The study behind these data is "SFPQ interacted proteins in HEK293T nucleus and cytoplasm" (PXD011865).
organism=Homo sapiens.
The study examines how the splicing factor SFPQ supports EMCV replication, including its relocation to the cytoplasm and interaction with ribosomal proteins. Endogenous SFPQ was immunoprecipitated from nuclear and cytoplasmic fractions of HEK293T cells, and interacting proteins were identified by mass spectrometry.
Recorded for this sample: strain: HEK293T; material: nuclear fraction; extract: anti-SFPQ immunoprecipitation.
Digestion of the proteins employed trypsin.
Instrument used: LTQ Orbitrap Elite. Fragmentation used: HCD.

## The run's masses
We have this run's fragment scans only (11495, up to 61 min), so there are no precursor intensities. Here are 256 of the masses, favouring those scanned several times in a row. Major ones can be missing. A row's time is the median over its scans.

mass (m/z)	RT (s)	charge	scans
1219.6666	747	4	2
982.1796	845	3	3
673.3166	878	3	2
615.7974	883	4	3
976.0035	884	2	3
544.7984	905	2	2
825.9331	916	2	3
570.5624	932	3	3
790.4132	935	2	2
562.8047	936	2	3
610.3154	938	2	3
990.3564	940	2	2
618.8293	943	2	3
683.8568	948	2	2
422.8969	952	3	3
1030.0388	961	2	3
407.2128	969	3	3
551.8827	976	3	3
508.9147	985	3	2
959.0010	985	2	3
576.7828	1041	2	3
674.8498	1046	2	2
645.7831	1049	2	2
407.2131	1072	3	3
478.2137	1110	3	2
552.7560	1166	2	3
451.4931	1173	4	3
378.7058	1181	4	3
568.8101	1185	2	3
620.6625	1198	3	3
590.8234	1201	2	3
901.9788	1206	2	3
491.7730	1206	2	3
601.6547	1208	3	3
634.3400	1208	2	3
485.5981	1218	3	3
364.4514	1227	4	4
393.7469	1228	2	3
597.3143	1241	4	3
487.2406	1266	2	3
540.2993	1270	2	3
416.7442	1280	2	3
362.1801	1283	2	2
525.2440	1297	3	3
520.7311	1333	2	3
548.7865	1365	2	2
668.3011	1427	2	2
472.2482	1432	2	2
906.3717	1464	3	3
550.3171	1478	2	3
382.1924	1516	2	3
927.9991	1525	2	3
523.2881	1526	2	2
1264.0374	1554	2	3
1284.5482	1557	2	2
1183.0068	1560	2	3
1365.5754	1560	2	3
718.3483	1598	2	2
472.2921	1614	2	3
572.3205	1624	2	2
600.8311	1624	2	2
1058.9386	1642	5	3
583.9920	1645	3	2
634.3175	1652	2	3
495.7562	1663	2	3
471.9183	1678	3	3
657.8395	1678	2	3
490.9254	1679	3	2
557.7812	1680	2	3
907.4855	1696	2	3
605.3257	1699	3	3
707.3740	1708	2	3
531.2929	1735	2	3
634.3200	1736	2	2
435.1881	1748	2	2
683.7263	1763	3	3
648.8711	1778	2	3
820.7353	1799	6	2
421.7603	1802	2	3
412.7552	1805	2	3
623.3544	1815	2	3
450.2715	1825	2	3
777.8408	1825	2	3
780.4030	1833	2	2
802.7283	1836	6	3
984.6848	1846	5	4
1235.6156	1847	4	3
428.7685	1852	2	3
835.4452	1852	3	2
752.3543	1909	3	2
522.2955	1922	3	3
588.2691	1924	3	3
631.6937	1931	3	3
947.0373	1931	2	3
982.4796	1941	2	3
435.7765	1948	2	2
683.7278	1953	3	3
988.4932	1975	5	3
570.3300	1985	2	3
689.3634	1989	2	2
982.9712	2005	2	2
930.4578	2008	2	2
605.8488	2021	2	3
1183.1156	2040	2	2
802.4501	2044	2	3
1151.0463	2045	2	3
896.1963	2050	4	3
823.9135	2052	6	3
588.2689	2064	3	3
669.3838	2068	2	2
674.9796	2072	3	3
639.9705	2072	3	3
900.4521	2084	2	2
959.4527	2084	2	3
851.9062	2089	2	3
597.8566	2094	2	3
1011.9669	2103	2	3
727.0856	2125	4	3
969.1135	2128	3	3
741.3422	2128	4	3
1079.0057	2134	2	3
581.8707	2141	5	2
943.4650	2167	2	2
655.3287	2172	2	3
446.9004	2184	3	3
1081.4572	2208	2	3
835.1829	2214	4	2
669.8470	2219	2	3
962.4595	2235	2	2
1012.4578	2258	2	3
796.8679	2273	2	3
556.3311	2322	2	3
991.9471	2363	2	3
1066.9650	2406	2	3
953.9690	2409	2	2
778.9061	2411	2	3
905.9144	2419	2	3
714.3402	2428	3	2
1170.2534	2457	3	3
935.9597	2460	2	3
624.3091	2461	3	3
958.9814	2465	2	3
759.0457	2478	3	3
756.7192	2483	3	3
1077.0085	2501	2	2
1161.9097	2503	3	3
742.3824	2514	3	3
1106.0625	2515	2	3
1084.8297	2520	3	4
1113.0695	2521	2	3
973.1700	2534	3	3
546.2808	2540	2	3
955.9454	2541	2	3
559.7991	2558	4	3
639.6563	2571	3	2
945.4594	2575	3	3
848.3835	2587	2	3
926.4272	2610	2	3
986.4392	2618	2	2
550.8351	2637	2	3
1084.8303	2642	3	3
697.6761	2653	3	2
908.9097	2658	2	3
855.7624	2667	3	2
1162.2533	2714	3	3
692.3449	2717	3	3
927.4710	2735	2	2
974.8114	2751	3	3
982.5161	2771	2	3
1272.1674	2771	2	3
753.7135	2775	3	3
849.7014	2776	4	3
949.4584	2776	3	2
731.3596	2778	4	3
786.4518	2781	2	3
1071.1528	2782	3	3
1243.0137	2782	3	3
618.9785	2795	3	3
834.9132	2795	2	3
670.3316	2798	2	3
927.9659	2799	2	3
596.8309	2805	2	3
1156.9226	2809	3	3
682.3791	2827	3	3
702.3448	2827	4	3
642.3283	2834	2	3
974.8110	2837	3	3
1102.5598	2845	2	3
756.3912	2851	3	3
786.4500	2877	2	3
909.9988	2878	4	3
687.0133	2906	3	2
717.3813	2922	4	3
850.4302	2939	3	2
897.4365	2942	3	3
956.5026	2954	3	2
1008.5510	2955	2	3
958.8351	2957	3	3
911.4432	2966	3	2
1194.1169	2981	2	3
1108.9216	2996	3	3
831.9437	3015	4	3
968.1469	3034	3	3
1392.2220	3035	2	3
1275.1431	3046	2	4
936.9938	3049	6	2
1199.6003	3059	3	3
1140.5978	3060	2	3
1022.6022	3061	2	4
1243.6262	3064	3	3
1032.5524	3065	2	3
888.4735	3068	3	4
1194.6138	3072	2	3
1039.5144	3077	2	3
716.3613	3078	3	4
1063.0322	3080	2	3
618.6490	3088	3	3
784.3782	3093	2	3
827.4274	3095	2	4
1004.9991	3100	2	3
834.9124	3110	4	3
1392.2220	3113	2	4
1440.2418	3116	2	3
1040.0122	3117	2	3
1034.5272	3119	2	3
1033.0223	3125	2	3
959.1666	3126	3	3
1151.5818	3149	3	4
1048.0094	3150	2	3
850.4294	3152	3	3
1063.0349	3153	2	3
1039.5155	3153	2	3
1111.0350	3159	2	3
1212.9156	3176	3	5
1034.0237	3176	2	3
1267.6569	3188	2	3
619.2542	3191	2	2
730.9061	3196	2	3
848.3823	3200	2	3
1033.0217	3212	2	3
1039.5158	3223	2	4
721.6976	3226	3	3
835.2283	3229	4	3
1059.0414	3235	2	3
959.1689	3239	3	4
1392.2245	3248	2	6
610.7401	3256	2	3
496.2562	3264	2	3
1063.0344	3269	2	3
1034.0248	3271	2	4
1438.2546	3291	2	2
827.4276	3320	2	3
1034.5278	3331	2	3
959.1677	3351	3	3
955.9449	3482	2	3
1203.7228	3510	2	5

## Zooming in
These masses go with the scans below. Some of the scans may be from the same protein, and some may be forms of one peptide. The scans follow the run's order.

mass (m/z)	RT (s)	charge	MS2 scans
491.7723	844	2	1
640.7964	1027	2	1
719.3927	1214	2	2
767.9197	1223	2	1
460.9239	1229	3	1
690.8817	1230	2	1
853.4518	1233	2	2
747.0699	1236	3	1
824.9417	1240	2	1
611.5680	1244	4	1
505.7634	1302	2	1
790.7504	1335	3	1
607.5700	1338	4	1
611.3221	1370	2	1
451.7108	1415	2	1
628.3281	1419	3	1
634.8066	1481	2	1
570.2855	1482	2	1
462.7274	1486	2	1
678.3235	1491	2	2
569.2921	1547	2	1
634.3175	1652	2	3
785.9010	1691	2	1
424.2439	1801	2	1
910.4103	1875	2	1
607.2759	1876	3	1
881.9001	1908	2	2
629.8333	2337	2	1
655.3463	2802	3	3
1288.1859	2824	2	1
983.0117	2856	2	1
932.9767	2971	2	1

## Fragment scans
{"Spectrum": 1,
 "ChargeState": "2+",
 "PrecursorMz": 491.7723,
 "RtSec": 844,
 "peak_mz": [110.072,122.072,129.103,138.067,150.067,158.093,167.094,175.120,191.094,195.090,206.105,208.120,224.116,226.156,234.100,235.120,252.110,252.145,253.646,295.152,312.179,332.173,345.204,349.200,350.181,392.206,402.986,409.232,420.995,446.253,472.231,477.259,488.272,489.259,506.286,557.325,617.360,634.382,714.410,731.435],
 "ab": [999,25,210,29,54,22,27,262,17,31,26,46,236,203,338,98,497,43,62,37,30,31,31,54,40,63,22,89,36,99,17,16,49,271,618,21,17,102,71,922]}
Ion assignments: 175.12: y1, 312.18: y2, 409.23: y3, 506.29: y4, 253.65: y4²⁺, 634.38: y5, 731.44: y6, 252.11: b3, 477.26: b5, 158.09: y1-NH3, 295.15: y2-NH3, 392.21: y3-NH3, 488.27: y4-H2O, 489.26: y4-NH3, 617.36: y5-NH3, 714.41: y6-NH3, 234.10: b3-H2O, 224.12: a3, 167.09: internal GH-CO, 195.09: internal GH, 226.16: internal PK, 235.12: internal HP, 332.17: internal PPH, 557.33: internal PKPPH, 110.07: imm. H
Likeliest peptide: GGHPKPPHR
How sure: 99%

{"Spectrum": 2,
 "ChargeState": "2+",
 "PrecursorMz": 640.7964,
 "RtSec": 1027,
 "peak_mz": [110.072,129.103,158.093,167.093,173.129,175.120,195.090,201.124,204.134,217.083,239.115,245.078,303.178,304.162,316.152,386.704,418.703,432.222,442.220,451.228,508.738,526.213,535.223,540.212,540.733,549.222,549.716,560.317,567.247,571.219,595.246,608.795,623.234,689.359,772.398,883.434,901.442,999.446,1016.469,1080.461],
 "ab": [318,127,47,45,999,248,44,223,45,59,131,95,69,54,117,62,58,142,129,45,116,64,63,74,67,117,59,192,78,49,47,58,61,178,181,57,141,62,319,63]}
Ion assignments: 175.12: y1, 303.18: y2, 432.22: y3, 560.32: y4, 689.36: y5, 418.70: y6²⁺, 1080.46: y8, 540.73: y8²⁺, 201.12: b2, 316.15: b3, 158.09: y1-NH3, 772.40: y6-CH4SO, 386.70: y6-CH4SO²⁺, 901.44: y7-CH4SO, 1016.47: y8-CH4SO, 508.74: y8-CH4SO²⁺, 173.13: a2, 608.80: parent-CH4SO²⁺, 217.08: internal DE-CO, 245.08: internal DE
Likeliest peptide: SLDEM[+15.9949]EKQ[+0.9840]QR
How sure: 55%
Also possible: SLDEM[+15.9949]EKQQ[+0.9840]R 45%
Positional isomers that this scan does not fully resolve.

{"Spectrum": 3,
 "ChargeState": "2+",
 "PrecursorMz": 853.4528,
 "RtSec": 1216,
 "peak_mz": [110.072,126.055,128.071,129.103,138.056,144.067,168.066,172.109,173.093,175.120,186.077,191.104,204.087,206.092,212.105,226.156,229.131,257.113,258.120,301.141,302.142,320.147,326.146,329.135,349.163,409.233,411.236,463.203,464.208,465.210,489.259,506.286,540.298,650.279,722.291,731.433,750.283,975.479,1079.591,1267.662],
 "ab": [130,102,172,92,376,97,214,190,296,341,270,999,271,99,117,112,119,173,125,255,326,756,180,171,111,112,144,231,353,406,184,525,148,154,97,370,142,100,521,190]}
Compared with scan 1, the neutral mass is about 723.36 Da heavier. The peaks in common include scan 1's y1, y3, y4 and y6.
Ion assignments: 175.12: y1, 409.23: y3, 506.29: y4, 731.43: y6, 1079.59: y10, 540.30: y10²⁺, 1267.66: y12, 326.15: b5, 489.26: y4-NH3, 212.11: internal GGP, 349.16: internal PGGH, 110.07: imm. H
Likeliest peptide: GGGPGLSTPGGHPKPPHR
How sure: 90%

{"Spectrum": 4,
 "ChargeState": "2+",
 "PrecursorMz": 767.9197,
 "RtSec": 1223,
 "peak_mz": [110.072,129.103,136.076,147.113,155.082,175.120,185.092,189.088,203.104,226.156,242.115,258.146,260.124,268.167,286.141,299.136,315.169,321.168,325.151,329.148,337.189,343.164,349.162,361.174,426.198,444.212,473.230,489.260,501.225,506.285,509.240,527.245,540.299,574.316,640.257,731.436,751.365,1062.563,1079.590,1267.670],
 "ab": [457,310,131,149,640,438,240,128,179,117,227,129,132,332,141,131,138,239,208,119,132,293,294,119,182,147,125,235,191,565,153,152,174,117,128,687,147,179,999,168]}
Compared with scan 3, this peptide measures about 171.07 Da lighter. The peaks in common include scan 3's y1, y4, y6, y10, y10²⁺ and y12. Moved by the same mass: scan 3's b5 to 155.08 (b2 here).
Ion assignments: 175.12: y1, 506.29: y4, 731.44: y6, 1079.59: y10, 540.30: y10²⁺, 1267.67: y12, 155.08: b2, 268.17: b3, 489.26: y4-NH3, 1062.56: y10-NH3, 337.19: b4-H2O, 189.09: internal ST, 226.16: internal PK, 258.15: internal GLS, 286.14: internal STP, 343.16: internal STPG, 349.16: internal PGGH, 574.32: internal PGGHPK, 110.07: imm. H
Likeliest peptide: PGLSTPGGHPKPPHR
How sure: 90%

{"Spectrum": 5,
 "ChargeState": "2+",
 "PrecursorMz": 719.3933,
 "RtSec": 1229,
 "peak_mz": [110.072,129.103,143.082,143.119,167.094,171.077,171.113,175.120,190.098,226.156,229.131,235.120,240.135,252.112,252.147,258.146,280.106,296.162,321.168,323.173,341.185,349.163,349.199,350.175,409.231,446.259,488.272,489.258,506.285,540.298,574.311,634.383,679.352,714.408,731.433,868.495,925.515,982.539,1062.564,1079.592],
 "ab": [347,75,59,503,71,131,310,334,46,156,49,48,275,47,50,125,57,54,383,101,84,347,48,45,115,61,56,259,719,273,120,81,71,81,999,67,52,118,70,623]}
Compared with scan 4, this peptide measures about 97.05 Da lighter. Recurring here: scan 4's y1, y4, y6, y10 and y10²⁺. Moved by the same mass: that scan's b3 to 171.11 (b2 here).
Ion assignments: 175.12: y1, 409.23: y3, 506.29: y4, 634.38: y5, 731.43: y6, 868.50: y7, 925.52: y8, 982.54: y9, 1079.59: y10, 540.30: y10²⁺, 171.11: b2, 258.15: b3, 488.27: y4-H2O, 489.26: y4-NH3, 714.41: y6-NH3, 1062.56: y10-NH3, 240.14: b3-H2O, 341.19: b4-H2O, 143.12: a2, 226.16: internal PK, 235.12: internal HP, 252.11: internal GGH, 349.16: internal PGGH, 574.31: internal PGGHPK, 110.07: imm. H
Likeliest peptide: GLSTPGGHPKPPHR
How sure: 99%

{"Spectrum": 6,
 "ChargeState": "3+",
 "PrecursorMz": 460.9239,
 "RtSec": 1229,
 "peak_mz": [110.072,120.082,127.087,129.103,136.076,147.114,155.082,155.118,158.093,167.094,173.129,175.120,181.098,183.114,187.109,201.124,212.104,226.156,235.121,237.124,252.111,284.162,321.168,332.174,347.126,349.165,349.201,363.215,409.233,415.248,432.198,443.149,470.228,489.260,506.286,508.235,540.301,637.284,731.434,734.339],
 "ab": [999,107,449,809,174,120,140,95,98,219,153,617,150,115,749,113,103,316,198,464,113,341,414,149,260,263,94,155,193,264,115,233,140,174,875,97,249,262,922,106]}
Relative to scan 5, this peptide measures about 57.02 Da lighter. The peaks in common include scan 5's y1, y3, y4, y6 and y10²⁺. Shifted by that mass: that scan's b3 to 201.12 (b2 here).
Ion assignments: 175.12: y1, 409.23: y3, 506.29: y4, 731.43: y6, 540.30: y10²⁺, 201.12: b2, 158.09: y1-NH3, 489.26: y4-NH3, 183.11: b2-H2O, 284.16: b3-H2O, 173.13: a2, 127.09: internal PG-CO, 155.08: internal PG, 212.10: internal PGG, 226.16: internal PK, 235.12: internal HP, 252.11: internal GGH, 332.17: internal PPH, 349.17: internal PGGH, 363.22: internal HPK, 110.07: imm. H
Likeliest peptide: LSTPGGHPKPPHR
How sure: 99%

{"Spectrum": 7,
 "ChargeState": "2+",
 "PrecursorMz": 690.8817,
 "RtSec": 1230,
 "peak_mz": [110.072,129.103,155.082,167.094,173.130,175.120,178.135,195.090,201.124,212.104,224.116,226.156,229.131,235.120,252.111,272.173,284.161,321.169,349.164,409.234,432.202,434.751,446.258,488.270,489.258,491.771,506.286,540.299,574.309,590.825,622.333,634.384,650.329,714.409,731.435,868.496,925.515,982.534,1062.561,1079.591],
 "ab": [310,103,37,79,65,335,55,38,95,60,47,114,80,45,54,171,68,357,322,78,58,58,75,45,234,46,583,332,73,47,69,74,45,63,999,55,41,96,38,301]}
The same neutral mass as scan 6, at another charge and at about the same time. The peaks in common include that scan's b2, y1, y3, y4, y6 and y10²⁺.
Ion assignments: 175.12: y1, 409.23: y3, 506.29: y4, 634.38: y5, 731.44: y6, 868.50: y7, 434.75: y7²⁺, 925.52: y8, 982.53: y9, 491.77: y9²⁺, 1079.59: y10, 540.30: y10²⁺, 590.83: y11²⁺, 201.12: b2, 650.33: b7, 489.26: y4-NH3, 714.41: y6-NH3, 1062.56: y10-NH3, 284.16: b3-H2O, 173.13: a2, 622.33: a7, 155.08: internal PG, 167.09: internal GH-CO, 195.09: internal GH, 212.10: internal PGG, 226.16: internal PK, 235.12: internal HP, 252.11: internal GGH, 349.16: internal PGGH, 574.31: internal PGGHPK, 110.07: imm. H
Likeliest peptide: LSTPGGHPKPPHR
How sure: 99%

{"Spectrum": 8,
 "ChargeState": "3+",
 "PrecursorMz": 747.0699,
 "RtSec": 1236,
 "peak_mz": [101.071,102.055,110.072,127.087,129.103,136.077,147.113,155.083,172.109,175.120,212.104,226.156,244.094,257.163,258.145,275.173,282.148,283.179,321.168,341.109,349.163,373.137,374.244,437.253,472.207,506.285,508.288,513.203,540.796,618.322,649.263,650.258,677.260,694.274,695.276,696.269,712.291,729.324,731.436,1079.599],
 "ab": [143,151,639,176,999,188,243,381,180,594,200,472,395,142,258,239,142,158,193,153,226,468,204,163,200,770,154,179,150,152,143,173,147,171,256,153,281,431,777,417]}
Compared with scan 3, the neutral mass is about 533.30 Da heavier. Shared peaks include scan 3's y1, y4, y6 and y10.
Ion assignments: 175.12: y1, 506.29: y4, 731.44: y6, 1079.60: y10, 155.08: b2, 212.10: b3, 437.25: b5, 127.09: a2, 258.15: internal GLS, 283.18: internal GPK, 349.16: internal PGGH, 110.07: imm. H
Likeliest peptide: PGGPKPGGGPGLSTPGGHPKPPHR
How sure: 90%

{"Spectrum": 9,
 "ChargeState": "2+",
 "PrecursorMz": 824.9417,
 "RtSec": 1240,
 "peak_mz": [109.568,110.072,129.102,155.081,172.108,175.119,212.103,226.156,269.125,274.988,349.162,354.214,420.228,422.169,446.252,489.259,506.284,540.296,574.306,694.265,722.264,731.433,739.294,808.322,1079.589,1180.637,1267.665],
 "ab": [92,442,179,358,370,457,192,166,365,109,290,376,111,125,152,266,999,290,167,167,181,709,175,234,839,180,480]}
Compared with scan 3, the neutral mass is about 57.02 Da lighter. The peaks in common include scan 3's y1, y4, y6, y10, y10²⁺ and y12. Shifted by that mass: scan 3's b5 to 269.13 (b4 here).
Ion assignments: 175.12: y1, 506.28: y4, 731.43: y6, 1079.59: y10, 540.30: y10²⁺, 1180.64: y11, 1267.67: y12, 212.10: b3, 269.13: b4, 489.26: y4-NH3, 155.08: internal GP, 226.16: internal PK, 349.16: internal PGGH, 110.07: imm. H
Likeliest peptide: GGPGLSTPGGHPKPPHR
How sure: 99%

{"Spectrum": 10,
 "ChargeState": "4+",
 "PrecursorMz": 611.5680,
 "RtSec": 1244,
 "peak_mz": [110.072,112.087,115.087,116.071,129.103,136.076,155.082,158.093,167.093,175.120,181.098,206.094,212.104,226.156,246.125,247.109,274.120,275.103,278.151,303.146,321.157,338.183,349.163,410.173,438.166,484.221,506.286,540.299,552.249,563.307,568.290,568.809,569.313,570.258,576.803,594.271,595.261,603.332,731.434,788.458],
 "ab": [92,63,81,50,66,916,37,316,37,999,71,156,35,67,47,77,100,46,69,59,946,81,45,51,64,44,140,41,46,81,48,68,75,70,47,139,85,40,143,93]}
Ion assignments: none made
Likeliest peptide: no confident match

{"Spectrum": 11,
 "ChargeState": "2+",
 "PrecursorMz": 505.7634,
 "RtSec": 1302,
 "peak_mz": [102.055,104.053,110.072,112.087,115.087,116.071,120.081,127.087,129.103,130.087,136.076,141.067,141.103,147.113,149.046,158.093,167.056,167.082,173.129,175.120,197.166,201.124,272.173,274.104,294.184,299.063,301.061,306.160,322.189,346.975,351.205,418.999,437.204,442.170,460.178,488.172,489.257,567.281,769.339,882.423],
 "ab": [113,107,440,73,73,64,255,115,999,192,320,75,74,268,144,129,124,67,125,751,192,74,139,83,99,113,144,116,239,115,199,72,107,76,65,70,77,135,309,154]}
Ion assignments: 147.11: y1, 294.18: y2, 351.21: y3, 567.28: y5, 769.34: y7, 882.42: y8, 129.10: y1-H2O, 130.09: y1-NH3, 274.10: internal SEG, 102.06: imm. E, 120.08: imm. F
Likeliest peptide: KISDSEGFK
How sure: 99%

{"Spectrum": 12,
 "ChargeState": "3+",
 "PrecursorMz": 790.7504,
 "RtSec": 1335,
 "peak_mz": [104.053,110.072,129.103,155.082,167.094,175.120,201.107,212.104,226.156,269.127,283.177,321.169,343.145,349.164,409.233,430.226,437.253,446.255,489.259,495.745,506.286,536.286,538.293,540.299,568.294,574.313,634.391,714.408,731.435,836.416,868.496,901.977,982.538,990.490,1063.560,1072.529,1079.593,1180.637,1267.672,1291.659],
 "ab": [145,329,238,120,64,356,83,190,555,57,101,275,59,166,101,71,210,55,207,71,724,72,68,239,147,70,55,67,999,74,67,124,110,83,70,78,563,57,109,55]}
Against scan 8, this peptide measures about 131.04 Da heavier. The peaks in common include that scan's y1, y4, y6 and y10. Shifted by that mass: that scan's b3 to 343.15 (b4 here), b5 to 568.29 (b6 here).
Ion assignments: 175.12: y1, 409.23: y3, 506.29: y4, 731.44: y6, 868.50: y7, 982.54: y9, 1079.59: y10, 540.30: y10²⁺, 1180.64: y11, 1267.67: y12, 901.98: y19²⁺, 343.15: b4, 568.29: b6, 836.42: b10, 990.49: b12, 495.75: b12²⁺, 1291.66: b15, 489.26: y4-NH3, 714.41: y6-NH3, 201.11: a2, 155.08: internal PG, 212.10: internal PGG, 226.16: internal PK, 269.13: internal PGGG, 283.18: internal GPK, 349.16: internal PGGH, 437.25: internal PGGPK, 574.31: internal PGGHPK, 104.05: imm. M, 110.07: imm. H
Likeliest peptide: MPGGPKPGGGPGLSTPGGHPKPPHR
How sure: 99%

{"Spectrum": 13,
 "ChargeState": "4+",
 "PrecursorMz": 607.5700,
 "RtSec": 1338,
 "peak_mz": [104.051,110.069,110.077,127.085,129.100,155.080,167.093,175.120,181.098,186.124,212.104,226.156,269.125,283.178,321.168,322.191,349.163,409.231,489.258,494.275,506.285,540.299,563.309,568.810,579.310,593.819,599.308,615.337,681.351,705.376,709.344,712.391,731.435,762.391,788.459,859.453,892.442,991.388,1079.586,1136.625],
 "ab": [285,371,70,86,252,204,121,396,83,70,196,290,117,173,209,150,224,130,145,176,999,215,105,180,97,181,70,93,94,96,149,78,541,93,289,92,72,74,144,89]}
Ion assignments: 175.12: y1, 409.23: y3, 506.29: y4, 731.44: y6, 1079.59: y10, 540.30: y10²⁺, 489.26: y4-NH3, 212.10: internal PGG, 226.16: internal PK, 269.13: internal PGGG, 283.18: internal GPK, 349.16: internal PGGH, 494.28: internal PKPGGG, 104.05: imm. M, 110.07: imm. H
Likeliest peptide: M[+57.0215]PGGPKPGGGPGLSTPGGHPKPPHR
How sure: 10%
Also possible: MPGGPKPGGGPGLSTPGGH[+57.0215]PKPPHR 10%; MPGGPK[+57.0215]PGGGPGLSTPGGHPKPPHR 10%
Positional isomers that this scan does not fully resolve.

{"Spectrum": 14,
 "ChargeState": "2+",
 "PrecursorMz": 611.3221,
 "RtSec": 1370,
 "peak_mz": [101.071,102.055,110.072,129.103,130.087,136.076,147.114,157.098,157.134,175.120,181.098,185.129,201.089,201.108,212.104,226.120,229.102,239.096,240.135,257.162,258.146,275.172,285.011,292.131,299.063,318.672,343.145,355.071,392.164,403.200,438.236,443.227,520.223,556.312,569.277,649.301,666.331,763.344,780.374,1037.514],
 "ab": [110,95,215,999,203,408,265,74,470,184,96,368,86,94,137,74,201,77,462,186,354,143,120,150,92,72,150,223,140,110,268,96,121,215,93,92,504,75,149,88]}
Ion assignments: 147.11: y1, 275.17: y2, 438.24: y3, 569.28: y4, 666.33: y5, 780.37: y6, 1037.51: y8, 185.13: b2, 556.31: b5, 129.10: y1-H2O, 130.09: y1-NH3, 257.16: y2-H2O, 258.15: y2-NH3, 649.30: y5-NH3, 763.34: y6-NH3, 318.67: b6-NH3²⁺, 157.13: a2, 201.09: internal AQ[+0.9840], 201.11: internal PM-CO, 212.10: internal NP, 229.10: internal PM, 292.13: internal YQ, 343.15: internal NPM, 392.16: internal PMY, 443.23: internal AQ[+0.9840]KN, 520.22: internal PMYQ, 101.07: imm. Q, 136.08: imm. Y
Likeliest peptide: LAQ[+0.9840]KNPMYQK
How sure: 95%

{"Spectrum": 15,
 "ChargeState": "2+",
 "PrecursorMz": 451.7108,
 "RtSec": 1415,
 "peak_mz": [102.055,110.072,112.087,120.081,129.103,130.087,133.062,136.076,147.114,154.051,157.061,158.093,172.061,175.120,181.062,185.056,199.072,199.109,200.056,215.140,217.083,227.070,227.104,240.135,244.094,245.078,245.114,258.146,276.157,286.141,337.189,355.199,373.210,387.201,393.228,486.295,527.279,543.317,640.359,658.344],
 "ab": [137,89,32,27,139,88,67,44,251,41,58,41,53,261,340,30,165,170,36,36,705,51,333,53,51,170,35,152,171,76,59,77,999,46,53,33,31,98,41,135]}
Ion assignments: 147.11: y1, 276.16: y2, 373.21: y3, 486.30: y4, 543.32: y5, 658.34: y6, 245.08: b2, 129.10: y1-H2O, 130.09: y1-NH3, 258.15: y2-H2O, 355.20: y3-H2O, 227.07: b2-H2O, 217.08: a2, 199.11: internal PE-CO, 227.10: internal PE, 286.14: internal DGL, 102.06: imm. E
Likeliest peptide: DEDGLPEK
How sure: 99%

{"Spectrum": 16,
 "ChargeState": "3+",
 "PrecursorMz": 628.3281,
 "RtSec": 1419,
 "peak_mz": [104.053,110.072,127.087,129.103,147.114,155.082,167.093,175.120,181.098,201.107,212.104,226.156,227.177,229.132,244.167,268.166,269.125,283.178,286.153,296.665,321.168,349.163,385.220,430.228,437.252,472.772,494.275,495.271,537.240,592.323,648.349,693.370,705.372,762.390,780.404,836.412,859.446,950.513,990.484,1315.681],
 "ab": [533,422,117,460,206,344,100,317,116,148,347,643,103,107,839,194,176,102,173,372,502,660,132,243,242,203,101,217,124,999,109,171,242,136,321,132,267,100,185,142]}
Against scan 12, the neutral mass is about 487.27 Da lighter. The peaks in common include scan 12's b10 and b12. Moved by the same mass, divided by the ion's charge: scan 12's y6 to 244.17 (y2 here), y9 to 495.27 (y5 here), y10 to 592.32 (y6 here), y10²⁺ to 296.67 (y6²⁺ here), y11 to 693.37 (y7 here).
Ion assignments: 147.11: y1, 244.17: y2, 495.27: y5, 592.32: y6, 296.67: y6²⁺, 693.37: y7, 780.40: y8, 950.51: y10, 1315.68: y15, 836.41: b10, 990.48: b12, 129.10: y1-H2O, 226.16: y2-H2O, 762.39: y8-H2O, 201.11: a2, 127.09: internal PG-CO, 155.08: internal PG, 212.10: internal PGG, 268.17: internal PGL, 269.13: internal PGGG, 283.18: internal GPK, 349.16: internal PGGH, 437.25: internal PGGPK, 494.28: internal PKPGGG, 104.05: imm. M, 110.07: imm. H
Likeliest peptide: MPGGPKPGGGPGLSTPGGHPK
How sure: 99%

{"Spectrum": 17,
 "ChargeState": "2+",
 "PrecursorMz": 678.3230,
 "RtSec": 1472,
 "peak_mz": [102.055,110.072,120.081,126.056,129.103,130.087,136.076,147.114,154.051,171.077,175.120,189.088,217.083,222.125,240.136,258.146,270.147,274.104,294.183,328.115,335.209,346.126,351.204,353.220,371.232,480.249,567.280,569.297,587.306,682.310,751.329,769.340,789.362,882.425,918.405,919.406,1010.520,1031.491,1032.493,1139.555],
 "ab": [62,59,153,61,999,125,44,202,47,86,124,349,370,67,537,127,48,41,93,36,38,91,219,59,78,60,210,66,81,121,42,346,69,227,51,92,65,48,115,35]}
Against scan 11, the neutral mass is about 345.12 Da heavier. Shared peaks include that scan's y1, y2, y3, y5, y7 and y8.
Ion assignments: 147.11: y1, 294.18: y2, 351.20: y3, 480.25: y4, 567.28: y5, 682.31: y6, 769.34: y7, 882.43: y8, 1010.52: y9, 1139.56: y10, 217.08: b2, 346.13: b3, 587.31: b5, 789.36: b7, 129.10: y1-H2O, 130.09: y1-NH3, 751.33: y7-H2O, 328.12: b3-H2O, 569.30: b5-H2O, 189.09: a2, 240.14: internal EK-H2O, 258.15: internal EK, 274.10: internal SEG, 353.22: internal EKI-H2O, 371.23: internal EKI, 102.06: imm. E, 120.08: imm. F
Likeliest peptide: SEEKISDSEGFK
How sure: 99%

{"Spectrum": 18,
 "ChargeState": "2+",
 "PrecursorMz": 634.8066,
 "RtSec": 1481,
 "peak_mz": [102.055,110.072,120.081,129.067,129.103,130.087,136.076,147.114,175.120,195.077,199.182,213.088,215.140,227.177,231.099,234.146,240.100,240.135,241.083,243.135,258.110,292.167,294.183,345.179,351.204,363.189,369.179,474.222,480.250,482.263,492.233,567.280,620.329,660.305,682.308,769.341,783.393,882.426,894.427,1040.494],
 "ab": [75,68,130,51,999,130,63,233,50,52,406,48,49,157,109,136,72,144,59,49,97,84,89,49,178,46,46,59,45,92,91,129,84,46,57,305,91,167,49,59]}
Against scan 17, this peptide measures about 87.03 Da lighter. The peaks in common include that scan's y1, y2, y3, y4, y5, y6, y7 and y8.
Ion assignments: 147.11: y1, 294.18: y2, 351.20: y3, 480.25: y4, 567.28: y5, 682.31: y6, 769.34: y7, 882.43: y8, 129.10: y1-H2O, 130.09: y1-NH3, 241.08: b2-H2O, 369.18: b3-H2O, 482.26: b4-H2O, 102.06: a1, 231.10: a2, 120.08: imm. F
Likeliest peptide: EEKISDSEGFK
How sure: 99%

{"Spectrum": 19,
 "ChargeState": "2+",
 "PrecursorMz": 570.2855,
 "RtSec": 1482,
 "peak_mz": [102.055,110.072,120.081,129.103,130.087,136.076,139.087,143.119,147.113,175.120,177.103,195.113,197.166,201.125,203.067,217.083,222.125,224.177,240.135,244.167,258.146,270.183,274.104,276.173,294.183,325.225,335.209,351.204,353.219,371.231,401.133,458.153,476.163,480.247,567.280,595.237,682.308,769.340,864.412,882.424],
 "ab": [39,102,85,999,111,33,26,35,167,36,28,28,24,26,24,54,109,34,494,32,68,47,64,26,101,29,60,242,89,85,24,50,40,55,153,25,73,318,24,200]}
Against scan 18, the neutral mass is about 129.04 Da lighter. Recurring here: that scan's y1, y2, y3, y4, y5, y6, y7 and y8.
Ion assignments: 147.11: y1, 294.18: y2, 351.20: y3, 480.25: y4, 567.28: y5, 682.31: y6, 769.34: y7, 882.42: y8, 258.15: b2, 371.23: b3, 129.10: y1-H2O, 130.09: y1-NH3, 276.17: y2-H2O, 864.41: y8-H2O, 240.14: b2-H2O, 353.22: b3-H2O, 102.06: a1, 201.13: internal IS, 203.07: internal SD, 217.08: internal SE, 274.10: internal SEG, 120.08: imm. F
Likeliest peptide: EKISDSEGFK
How sure: 99%

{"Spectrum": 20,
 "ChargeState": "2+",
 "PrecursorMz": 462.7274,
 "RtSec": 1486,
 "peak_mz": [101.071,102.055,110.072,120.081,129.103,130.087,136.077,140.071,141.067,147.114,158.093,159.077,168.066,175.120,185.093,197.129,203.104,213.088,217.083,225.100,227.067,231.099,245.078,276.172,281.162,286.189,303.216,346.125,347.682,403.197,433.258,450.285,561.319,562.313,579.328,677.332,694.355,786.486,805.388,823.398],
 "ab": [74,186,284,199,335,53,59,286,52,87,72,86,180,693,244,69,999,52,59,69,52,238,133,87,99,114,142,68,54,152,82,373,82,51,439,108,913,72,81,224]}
Ion assignments: 175.12: y1, 303.22: y2, 450.29: y3, 579.33: y4, 694.36: y5, 347.68: y5²⁺, 823.40: y6, 231.10: b2, 346.13: b3, 158.09: y1-NH3, 286.19: y2-NH3, 433.26: y3-NH3, 561.32: y4-H2O, 281.16: y4-H2O²⁺, 677.33: y5-NH3, 805.39: y6-H2O, 403.20: y6-H2O²⁺, 213.09: b2-H2O, 203.10: a2, 217.08: internal ED-CO, 227.07: internal ED-H2O, 245.08: internal ED, 276.17: internal FK, 102.06: imm. E, 120.08: imm. F
Likeliest peptide: TEDEFKR
How sure: 99%

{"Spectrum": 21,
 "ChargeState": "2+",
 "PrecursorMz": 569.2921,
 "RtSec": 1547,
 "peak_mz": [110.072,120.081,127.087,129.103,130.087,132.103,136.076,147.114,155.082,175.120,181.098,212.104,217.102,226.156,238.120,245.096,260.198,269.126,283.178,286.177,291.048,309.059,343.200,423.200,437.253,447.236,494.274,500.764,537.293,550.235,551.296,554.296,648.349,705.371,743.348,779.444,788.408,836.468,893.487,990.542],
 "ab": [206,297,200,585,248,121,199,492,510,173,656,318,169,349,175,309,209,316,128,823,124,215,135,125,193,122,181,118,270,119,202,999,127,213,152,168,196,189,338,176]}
Ion assignments: 132.10: y1, 286.18: y3, 343.20: y4, 554.30: y7, 779.44: y9, 836.47: y10, 893.49: y11, 990.54: y12, 245.10: b2, 181.10: b2-CH4SO, 238.12: b3-CH4SO, 788.41: b10-CH4SO, 217.10: a2, 537.29: parent-CH4SO²⁺, 212.10: internal PGG, 269.13: internal PGGG, 283.18: internal GPK, 423.20: internal PGGGPG, 437.25: internal PGGPK, 494.27: internal PKPGGG
Likeliest peptide: M[+15.9949]PGGPKPGGGPGL
How sure: 65%
Also possible: MP[+15.9949]GGPKPGGGPGL 30%
Positional isomers that this scan does not fully resolve.

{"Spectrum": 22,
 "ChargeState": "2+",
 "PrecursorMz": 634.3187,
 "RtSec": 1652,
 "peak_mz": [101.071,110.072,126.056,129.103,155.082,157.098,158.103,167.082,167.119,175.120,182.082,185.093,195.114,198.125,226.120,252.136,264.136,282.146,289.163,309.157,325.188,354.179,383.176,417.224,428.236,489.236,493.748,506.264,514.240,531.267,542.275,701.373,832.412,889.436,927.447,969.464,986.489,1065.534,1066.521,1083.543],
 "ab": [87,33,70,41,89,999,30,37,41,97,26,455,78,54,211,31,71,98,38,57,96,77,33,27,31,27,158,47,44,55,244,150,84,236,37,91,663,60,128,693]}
Ion assignments: 175.12: y1, 289.16: y2, 417.22: y3, 531.27: y4, 701.37: y6, 832.41: y7, 889.44: y8, 986.49: y9, 493.75: y9²⁺, 1083.54: y10, 542.28: y10²⁺, 185.09: b2, 282.15: b3, 514.24: y4-NH3, 969.46: y9-NH3, 1066.52: y10-NH3, 167.08: b2-H2O, 264.14: b3-H2O, 157.10: a2, 155.08: internal PG, 167.12: internal PP-CO, 195.11: internal PP, 252.14: internal PPG, 383.18: internal PPGM, 101.07: imm. Q, 158.10: a2 13C
Likeliest peptide: SPPPGMGLNQNR
How sure: 99%

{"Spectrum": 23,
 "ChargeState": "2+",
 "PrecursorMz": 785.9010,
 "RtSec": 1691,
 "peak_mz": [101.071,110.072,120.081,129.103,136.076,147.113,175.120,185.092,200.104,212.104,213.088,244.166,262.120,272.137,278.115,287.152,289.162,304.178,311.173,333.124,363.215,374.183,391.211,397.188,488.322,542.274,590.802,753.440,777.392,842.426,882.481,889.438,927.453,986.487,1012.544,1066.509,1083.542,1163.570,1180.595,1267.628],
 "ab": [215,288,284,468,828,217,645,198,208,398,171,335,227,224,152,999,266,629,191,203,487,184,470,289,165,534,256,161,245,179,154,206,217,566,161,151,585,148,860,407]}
Compared with scan 22, this peptide measures about 303.16 Da heavier. The peaks in common include scan 22's y1, y2, y8, y9, y10 and y10²⁺.
Ion assignments: 175.12: y1, 289.16: y2, 889.44: y8, 986.49: y9, 1083.54: y10, 542.27: y10²⁺, 1180.60: y11, 590.80: y11²⁺, 1267.63: y12, 304.18: b2, 391.21: b3, 927.45: b9, 272.14: y2-NH3, 1066.51: y10-NH3, 1163.57: y11-NH3, 287.15: b2-NH3, 374.18: b3-NH3, 363.22: a3, 777.39: parent-NH3²⁺, 185.09: internal SP, 101.07: imm. Q, 120.08: imm. F
Likeliest peptide: FRSPPPGMGLNQNR
How sure: 99%

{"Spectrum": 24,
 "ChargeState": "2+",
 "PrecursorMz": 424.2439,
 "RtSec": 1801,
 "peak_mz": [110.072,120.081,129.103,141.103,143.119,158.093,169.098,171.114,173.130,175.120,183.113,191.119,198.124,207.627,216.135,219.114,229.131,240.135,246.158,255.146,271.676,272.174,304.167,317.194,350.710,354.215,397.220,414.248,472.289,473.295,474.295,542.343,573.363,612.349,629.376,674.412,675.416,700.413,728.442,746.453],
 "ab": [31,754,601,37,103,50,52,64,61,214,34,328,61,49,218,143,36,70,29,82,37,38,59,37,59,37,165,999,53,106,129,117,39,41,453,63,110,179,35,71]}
Ion assignments: 175.12: y1, 246.16: y2, 317.19: y3, 414.25: y4, 207.63: y4²⁺, 542.34: y5, 271.68: y5²⁺, 629.38: y6, 700.41: y7, 350.71: y7²⁺, 219.11: b2, 158.09: y1-NH3, 229.13: y2-NH3, 397.22: y4-NH3, 612.35: y6-NH3, 191.12: a2, 141.10: internal PA-CO, 169.10: internal PA, 198.12: internal SK-H2O, 216.14: internal SK, 240.14: internal PAA, 120.08: imm. F
Likeliest peptide: FASKPAAR
How sure: 99%

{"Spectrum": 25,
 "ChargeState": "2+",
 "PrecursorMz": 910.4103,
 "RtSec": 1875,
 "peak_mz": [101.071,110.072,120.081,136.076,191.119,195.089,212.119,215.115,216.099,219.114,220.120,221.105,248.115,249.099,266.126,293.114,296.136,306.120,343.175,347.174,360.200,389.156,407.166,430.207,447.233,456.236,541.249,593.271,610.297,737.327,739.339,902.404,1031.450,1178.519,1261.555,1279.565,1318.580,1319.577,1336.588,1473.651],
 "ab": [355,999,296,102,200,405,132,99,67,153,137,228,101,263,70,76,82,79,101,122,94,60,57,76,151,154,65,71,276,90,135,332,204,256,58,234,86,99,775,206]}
Ion assignments: none made
Likeliest peptide: unknown

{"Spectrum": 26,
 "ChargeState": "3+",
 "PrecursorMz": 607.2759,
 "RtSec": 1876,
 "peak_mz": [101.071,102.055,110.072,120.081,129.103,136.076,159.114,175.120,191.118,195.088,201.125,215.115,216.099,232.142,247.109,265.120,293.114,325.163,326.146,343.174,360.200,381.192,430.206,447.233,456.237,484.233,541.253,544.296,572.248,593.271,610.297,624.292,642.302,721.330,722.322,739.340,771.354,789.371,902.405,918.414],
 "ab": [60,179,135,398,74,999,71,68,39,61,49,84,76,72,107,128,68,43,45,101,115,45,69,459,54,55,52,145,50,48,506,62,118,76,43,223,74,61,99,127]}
Ion assignments: none made
Likeliest peptide: no peptide assigned

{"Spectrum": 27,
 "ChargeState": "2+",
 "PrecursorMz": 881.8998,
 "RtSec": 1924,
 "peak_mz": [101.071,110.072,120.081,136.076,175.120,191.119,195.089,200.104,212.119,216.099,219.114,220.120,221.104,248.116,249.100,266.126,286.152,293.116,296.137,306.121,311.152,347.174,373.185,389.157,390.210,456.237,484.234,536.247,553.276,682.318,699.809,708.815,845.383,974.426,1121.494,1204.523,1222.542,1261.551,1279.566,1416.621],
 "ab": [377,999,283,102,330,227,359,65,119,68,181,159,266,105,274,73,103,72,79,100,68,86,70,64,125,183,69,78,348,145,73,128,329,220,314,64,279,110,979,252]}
Ion assignments: 175.12: y1, 390.21: y3, 553.28: y4, 682.32: y5, 845.38: y6, 974.43: y7, 1121.49: y8, 1222.54: y9, 1279.57: y10, 1416.62: y11, 708.82: y11²⁺, 219.11: b2, 347.17: b3, 484.23: b4, 286.15: y2-NH3, 373.19: y3-NH3, 536.25: y4-NH3, 1204.52: y9-H2O, 1261.55: y10-H2O, 699.81: y11-H2O²⁺, 191.12: a2, 456.24: a4, 195.09: internal HG, 200.10: internal AQ, 216.10: internal SQ, 266.13: internal QH, 293.12: internal EY, 296.14: internal HGT, 101.07: imm. Q, 110.07: imm. H, 120.08: imm. F, 136.08: imm. Y
Likeliest peptide: FAQHGTFEYEYSQR
How sure: 99%

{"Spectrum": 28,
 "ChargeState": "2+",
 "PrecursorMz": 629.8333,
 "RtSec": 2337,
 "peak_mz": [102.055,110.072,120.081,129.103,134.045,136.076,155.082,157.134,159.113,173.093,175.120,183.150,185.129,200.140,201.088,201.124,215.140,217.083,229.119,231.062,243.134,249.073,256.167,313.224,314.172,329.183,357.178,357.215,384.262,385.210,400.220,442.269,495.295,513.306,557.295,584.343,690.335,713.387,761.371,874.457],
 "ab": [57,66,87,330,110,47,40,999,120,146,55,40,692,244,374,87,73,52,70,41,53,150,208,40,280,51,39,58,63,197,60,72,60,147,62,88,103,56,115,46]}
Ion assignments: 134.05: y1, 249.07: y2, 690.34: y6, 761.37: y7, 874.46: y8, 185.13: b2, 256.17: b3, 385.21: b4, 231.06: y2-H2O, 157.13: a2, 357.22: a4, 173.09: internal AE-CO, 200.14: internal AK, 201.09: internal AE, 201.12: internal LD-CO, 215.14: internal EI-CO, 229.12: internal LD, 243.13: internal EI, 313.22: internal IAK, 314.17: internal LAE, 329.18: internal KAE, 384.26: internal IAKA, 400.22: internal AKAE, 442.27: internal EIAK, 102.06: imm. E
Likeliest peptide: ALAEIAKAELDD
How sure: 99%

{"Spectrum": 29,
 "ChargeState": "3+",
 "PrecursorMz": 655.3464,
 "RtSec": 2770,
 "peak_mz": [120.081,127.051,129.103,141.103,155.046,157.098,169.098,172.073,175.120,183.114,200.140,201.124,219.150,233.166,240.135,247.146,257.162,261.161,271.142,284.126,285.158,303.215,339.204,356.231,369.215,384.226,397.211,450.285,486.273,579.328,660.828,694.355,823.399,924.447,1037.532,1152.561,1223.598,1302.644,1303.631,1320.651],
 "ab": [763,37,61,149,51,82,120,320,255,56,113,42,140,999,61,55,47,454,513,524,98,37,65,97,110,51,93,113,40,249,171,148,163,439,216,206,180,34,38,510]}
Against scan 20, this peptide measures about 1039.58 Da heavier. Shared peaks include that scan's y1, y2, y3, y4, y5 and y6.
Ion assignments: 175.12: y1, 303.22: y2, 450.29: y3, 579.33: y4, 694.36: y5, 823.40: y6, 924.45: y7, 1037.53: y8, 1152.56: y9, 1223.60: y10, 1320.65: y11, 660.83: y11²⁺, 261.16: b2, 1302.64: y11-H2O, 1303.63: y11-NH3, 233.17: a2, 129.10: internal VG-CO, 141.10: internal PA-CO, 157.10: internal VG, 169.10: internal PA, 172.07: internal GN, 219.15: internal FV-CO, 247.15: internal FV, 271.14: internal VGN, 284.13: internal PAD, 285.16: internal GNL, 384.23: internal VGNL, 397.21: internal LPAD, 120.08: imm. F
Likeliest peptide: LFVGNLPADITEDEFKR
How sure: 99%

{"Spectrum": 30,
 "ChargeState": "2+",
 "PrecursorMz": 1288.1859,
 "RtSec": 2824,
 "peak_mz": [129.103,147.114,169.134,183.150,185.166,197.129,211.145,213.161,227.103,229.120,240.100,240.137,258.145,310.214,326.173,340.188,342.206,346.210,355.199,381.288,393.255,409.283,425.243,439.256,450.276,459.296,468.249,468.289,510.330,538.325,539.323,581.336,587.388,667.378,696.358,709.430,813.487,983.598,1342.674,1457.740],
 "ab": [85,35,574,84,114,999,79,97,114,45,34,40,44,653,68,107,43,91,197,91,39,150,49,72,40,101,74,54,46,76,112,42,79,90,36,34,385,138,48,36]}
Ion assignments: 147.11: y1, 346.21: y3, 459.30: y4, 587.39: y5, 813.49: y7, 983.60: y9, 1342.67: y12, 197.13: b2, 310.21: b3, 409.28: b4, 538.33: b5, 129.10: y1-H2O, 258.15: y2-NH3, 169.13: a2, 381.29: a4, 510.33: a5, 183.15: internal PL-CO, 185.17: internal VI-CO, 211.15: internal PL, 213.16: internal VI, 227.10: internal EP, 229.12: internal VE, 326.17: internal VEP, 340.19: internal EPL, 342.21: internal IVE, 355.20: internal PEK, 439.26: internal IVEP, 468.25: internal PLEQ, 539.32: internal PEKLA, 581.34: internal PLEQL, 667.38: internal PEKLAQ, 696.36: internal PLEQLD
Likeliest peptide: PVIVEPLEQLDDEDGLPEKLAQK
How sure: 99%

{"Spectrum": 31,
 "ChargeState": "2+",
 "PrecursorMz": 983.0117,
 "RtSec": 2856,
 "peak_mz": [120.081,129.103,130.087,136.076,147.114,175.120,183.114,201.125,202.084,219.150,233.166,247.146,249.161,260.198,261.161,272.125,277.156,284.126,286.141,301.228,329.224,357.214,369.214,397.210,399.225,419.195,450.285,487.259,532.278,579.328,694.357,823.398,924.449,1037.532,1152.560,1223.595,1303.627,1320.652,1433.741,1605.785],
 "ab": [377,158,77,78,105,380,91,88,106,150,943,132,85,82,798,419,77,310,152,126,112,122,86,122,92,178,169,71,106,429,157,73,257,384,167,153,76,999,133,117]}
Compared with scan 29, the neutral mass is about 0.99 Da heavier. Shared peaks include scan 29's y4, y5, y6, y7, y8, y9, y10 and y11.
Ion assignments: 175.12: y1, 450.29: y3, 579.33: y4, 694.36: y5, 823.40: y6, 924.45: y7, 1037.53: y8, 1152.56: y9, 1223.60: y10, 1320.65: y11, 1433.74: y12, 1605.79: y14, 261.16: b2, 532.28: b5, 1303.63: y11-NH3, 233.17: a2, 219.15: internal FV-CO, 247.15: internal FV, 272.13: internal VGN[+0.9840], 284.13: internal PAD, 286.14: internal GN[+0.9840]L, 397.21: internal N[+0.9840]LPA, 419.20: internal FVGN[+0.9840], 120.08: imm. F
Likeliest peptide: LFVGN[+0.9840]LPADITEDEFKR
How sure: 95%

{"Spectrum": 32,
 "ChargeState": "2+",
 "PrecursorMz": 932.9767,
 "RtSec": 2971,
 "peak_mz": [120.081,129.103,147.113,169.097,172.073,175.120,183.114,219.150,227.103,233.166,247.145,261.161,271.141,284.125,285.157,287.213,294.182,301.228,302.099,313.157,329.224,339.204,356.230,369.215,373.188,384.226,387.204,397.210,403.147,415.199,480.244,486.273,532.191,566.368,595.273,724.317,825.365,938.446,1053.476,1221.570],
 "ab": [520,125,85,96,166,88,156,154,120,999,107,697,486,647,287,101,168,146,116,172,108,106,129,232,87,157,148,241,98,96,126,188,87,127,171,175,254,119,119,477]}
Against scan 29, this peptide measures about 99.08 Da lighter. Recurring here: that scan's b2. Moved by the same mass: scan 29's y4 to 480.24 (y3 here), y5 to 595.27 (y4 here), y6 to 724.32 (y5 here), y7 to 825.37 (y6 here), y8 to 938.45 (y7 here).
Ion assignments: 147.11: y1, 294.18: y2, 480.24: y3, 595.27: y4, 724.32: y5, 825.37: y6, 938.45: y7, 1053.48: y8, 1221.57: y10, 261.16: b2, 129.10: y1-H2O, 233.17: a2, 169.10: internal PA, 172.07: internal GN, 219.15: internal FV-CO, 247.15: internal FV, 271.14: internal VGN, 284.13: internal PAD, 285.16: internal GNL, 302.10: internal DE[+57.0215], 384.23: internal VGNL, 397.21: internal LPAD, 532.19: internal TEDE[+57.0215], 120.08: imm. F
Likeliest peptide: LFVGNLPADITEDE[+57.0215]FK
How sure: 70%
Also possible: LFVGNLPADITED[+57.0215]EFK 5%
Positional isomers that this scan does not fully resolve.

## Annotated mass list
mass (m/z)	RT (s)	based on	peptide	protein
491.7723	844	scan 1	GGHPKPPHR	SFPQ
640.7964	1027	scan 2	SLDEM[+15.9949]EKQ[+0.9840]QR (site uncertain)	SFPQ
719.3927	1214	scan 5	GLSTPGGHPKPPHR	SFPQ
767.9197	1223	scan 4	PGLSTPGGHPKPPHR	SFPQ
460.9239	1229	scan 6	LSTPGGHPKPPHR	SFPQ
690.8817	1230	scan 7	LSTPGGHPKPPHR	SFPQ
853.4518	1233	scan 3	GGGPGLSTPGGHPKPPHR	SFPQ
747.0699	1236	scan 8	PGGPKPGGGPGLSTPGGHPKPPHR	SFPQ
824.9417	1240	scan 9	GGPGLSTPGGHPKPPHR	SFPQ
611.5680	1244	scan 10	no label	-
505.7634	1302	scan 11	KISDSEGFK	SFPQ
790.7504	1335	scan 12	MPGGPKPGGGPGLSTPGGHPKPPHR	SFPQ
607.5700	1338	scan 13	M[+57.0215]PGGPKPGGGPGLSTPGGHPKPPHR (only a guess)	SFPQ, if the peptide is right
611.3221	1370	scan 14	LAQ[+0.9840]KNPMYQK	SFPQ
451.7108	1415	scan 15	DEDGLPEK	SFPQ (or a close relative)
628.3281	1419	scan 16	MPGGPKPGGGPGLSTPGGHPK	SFPQ
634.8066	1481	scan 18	EEKISDSEGFK	SFPQ
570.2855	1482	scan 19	EKISDSEGFK	SFPQ
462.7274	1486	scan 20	TEDEFKR	SFPQ
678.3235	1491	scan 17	SEEKISDSEGFK	SFPQ
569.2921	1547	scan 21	M[+15.9949]PGGPKPGGGPGL (site uncertain)	SFPQ
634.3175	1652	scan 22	SPPPGMGLNQNR	SFPQ
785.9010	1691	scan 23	FRSPPPGMGLNQNR	SFPQ
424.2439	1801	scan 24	FASKPAAR	SFPQ
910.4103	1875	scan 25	no label	-
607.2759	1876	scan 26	no label	-
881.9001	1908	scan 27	FAQHGTFEYEYSQR	SFPQ
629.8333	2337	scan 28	ALAEIAKAELDD	SFPQ
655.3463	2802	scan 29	LFVGNLPADITEDEFKR	SFPQ
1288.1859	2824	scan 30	PVIVEPLEQLDDEDGLPEKLAQK	SFPQ
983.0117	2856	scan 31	LFVGN[+0.9840]LPADITEDEFKR	SFPQ
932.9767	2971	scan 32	LFVGNLPADITEDE[+57.0215]FK (uncertain)	SFPQ, if the peptide is right

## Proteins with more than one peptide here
- Scans 1, 2, 3, 4, 5, 6, 7, 8, 9, 11, 12, 14, 15, 16, 17, 18, 19, 20, 21, 22, 23, 24, 27, 28, 29, 30 and 31: 25 peptides of Splicing factor, proline- and glutamine-rich (SFPQ, P23246). These scans cover residues 31-44, 212-236, 268-279, 299-315, 343-354, 418-425, 444-472, 480-493 and 496-505 of its 707 residues. 1 of the peptides could also come from a close relative. Scans 13 and 32 may belong here too.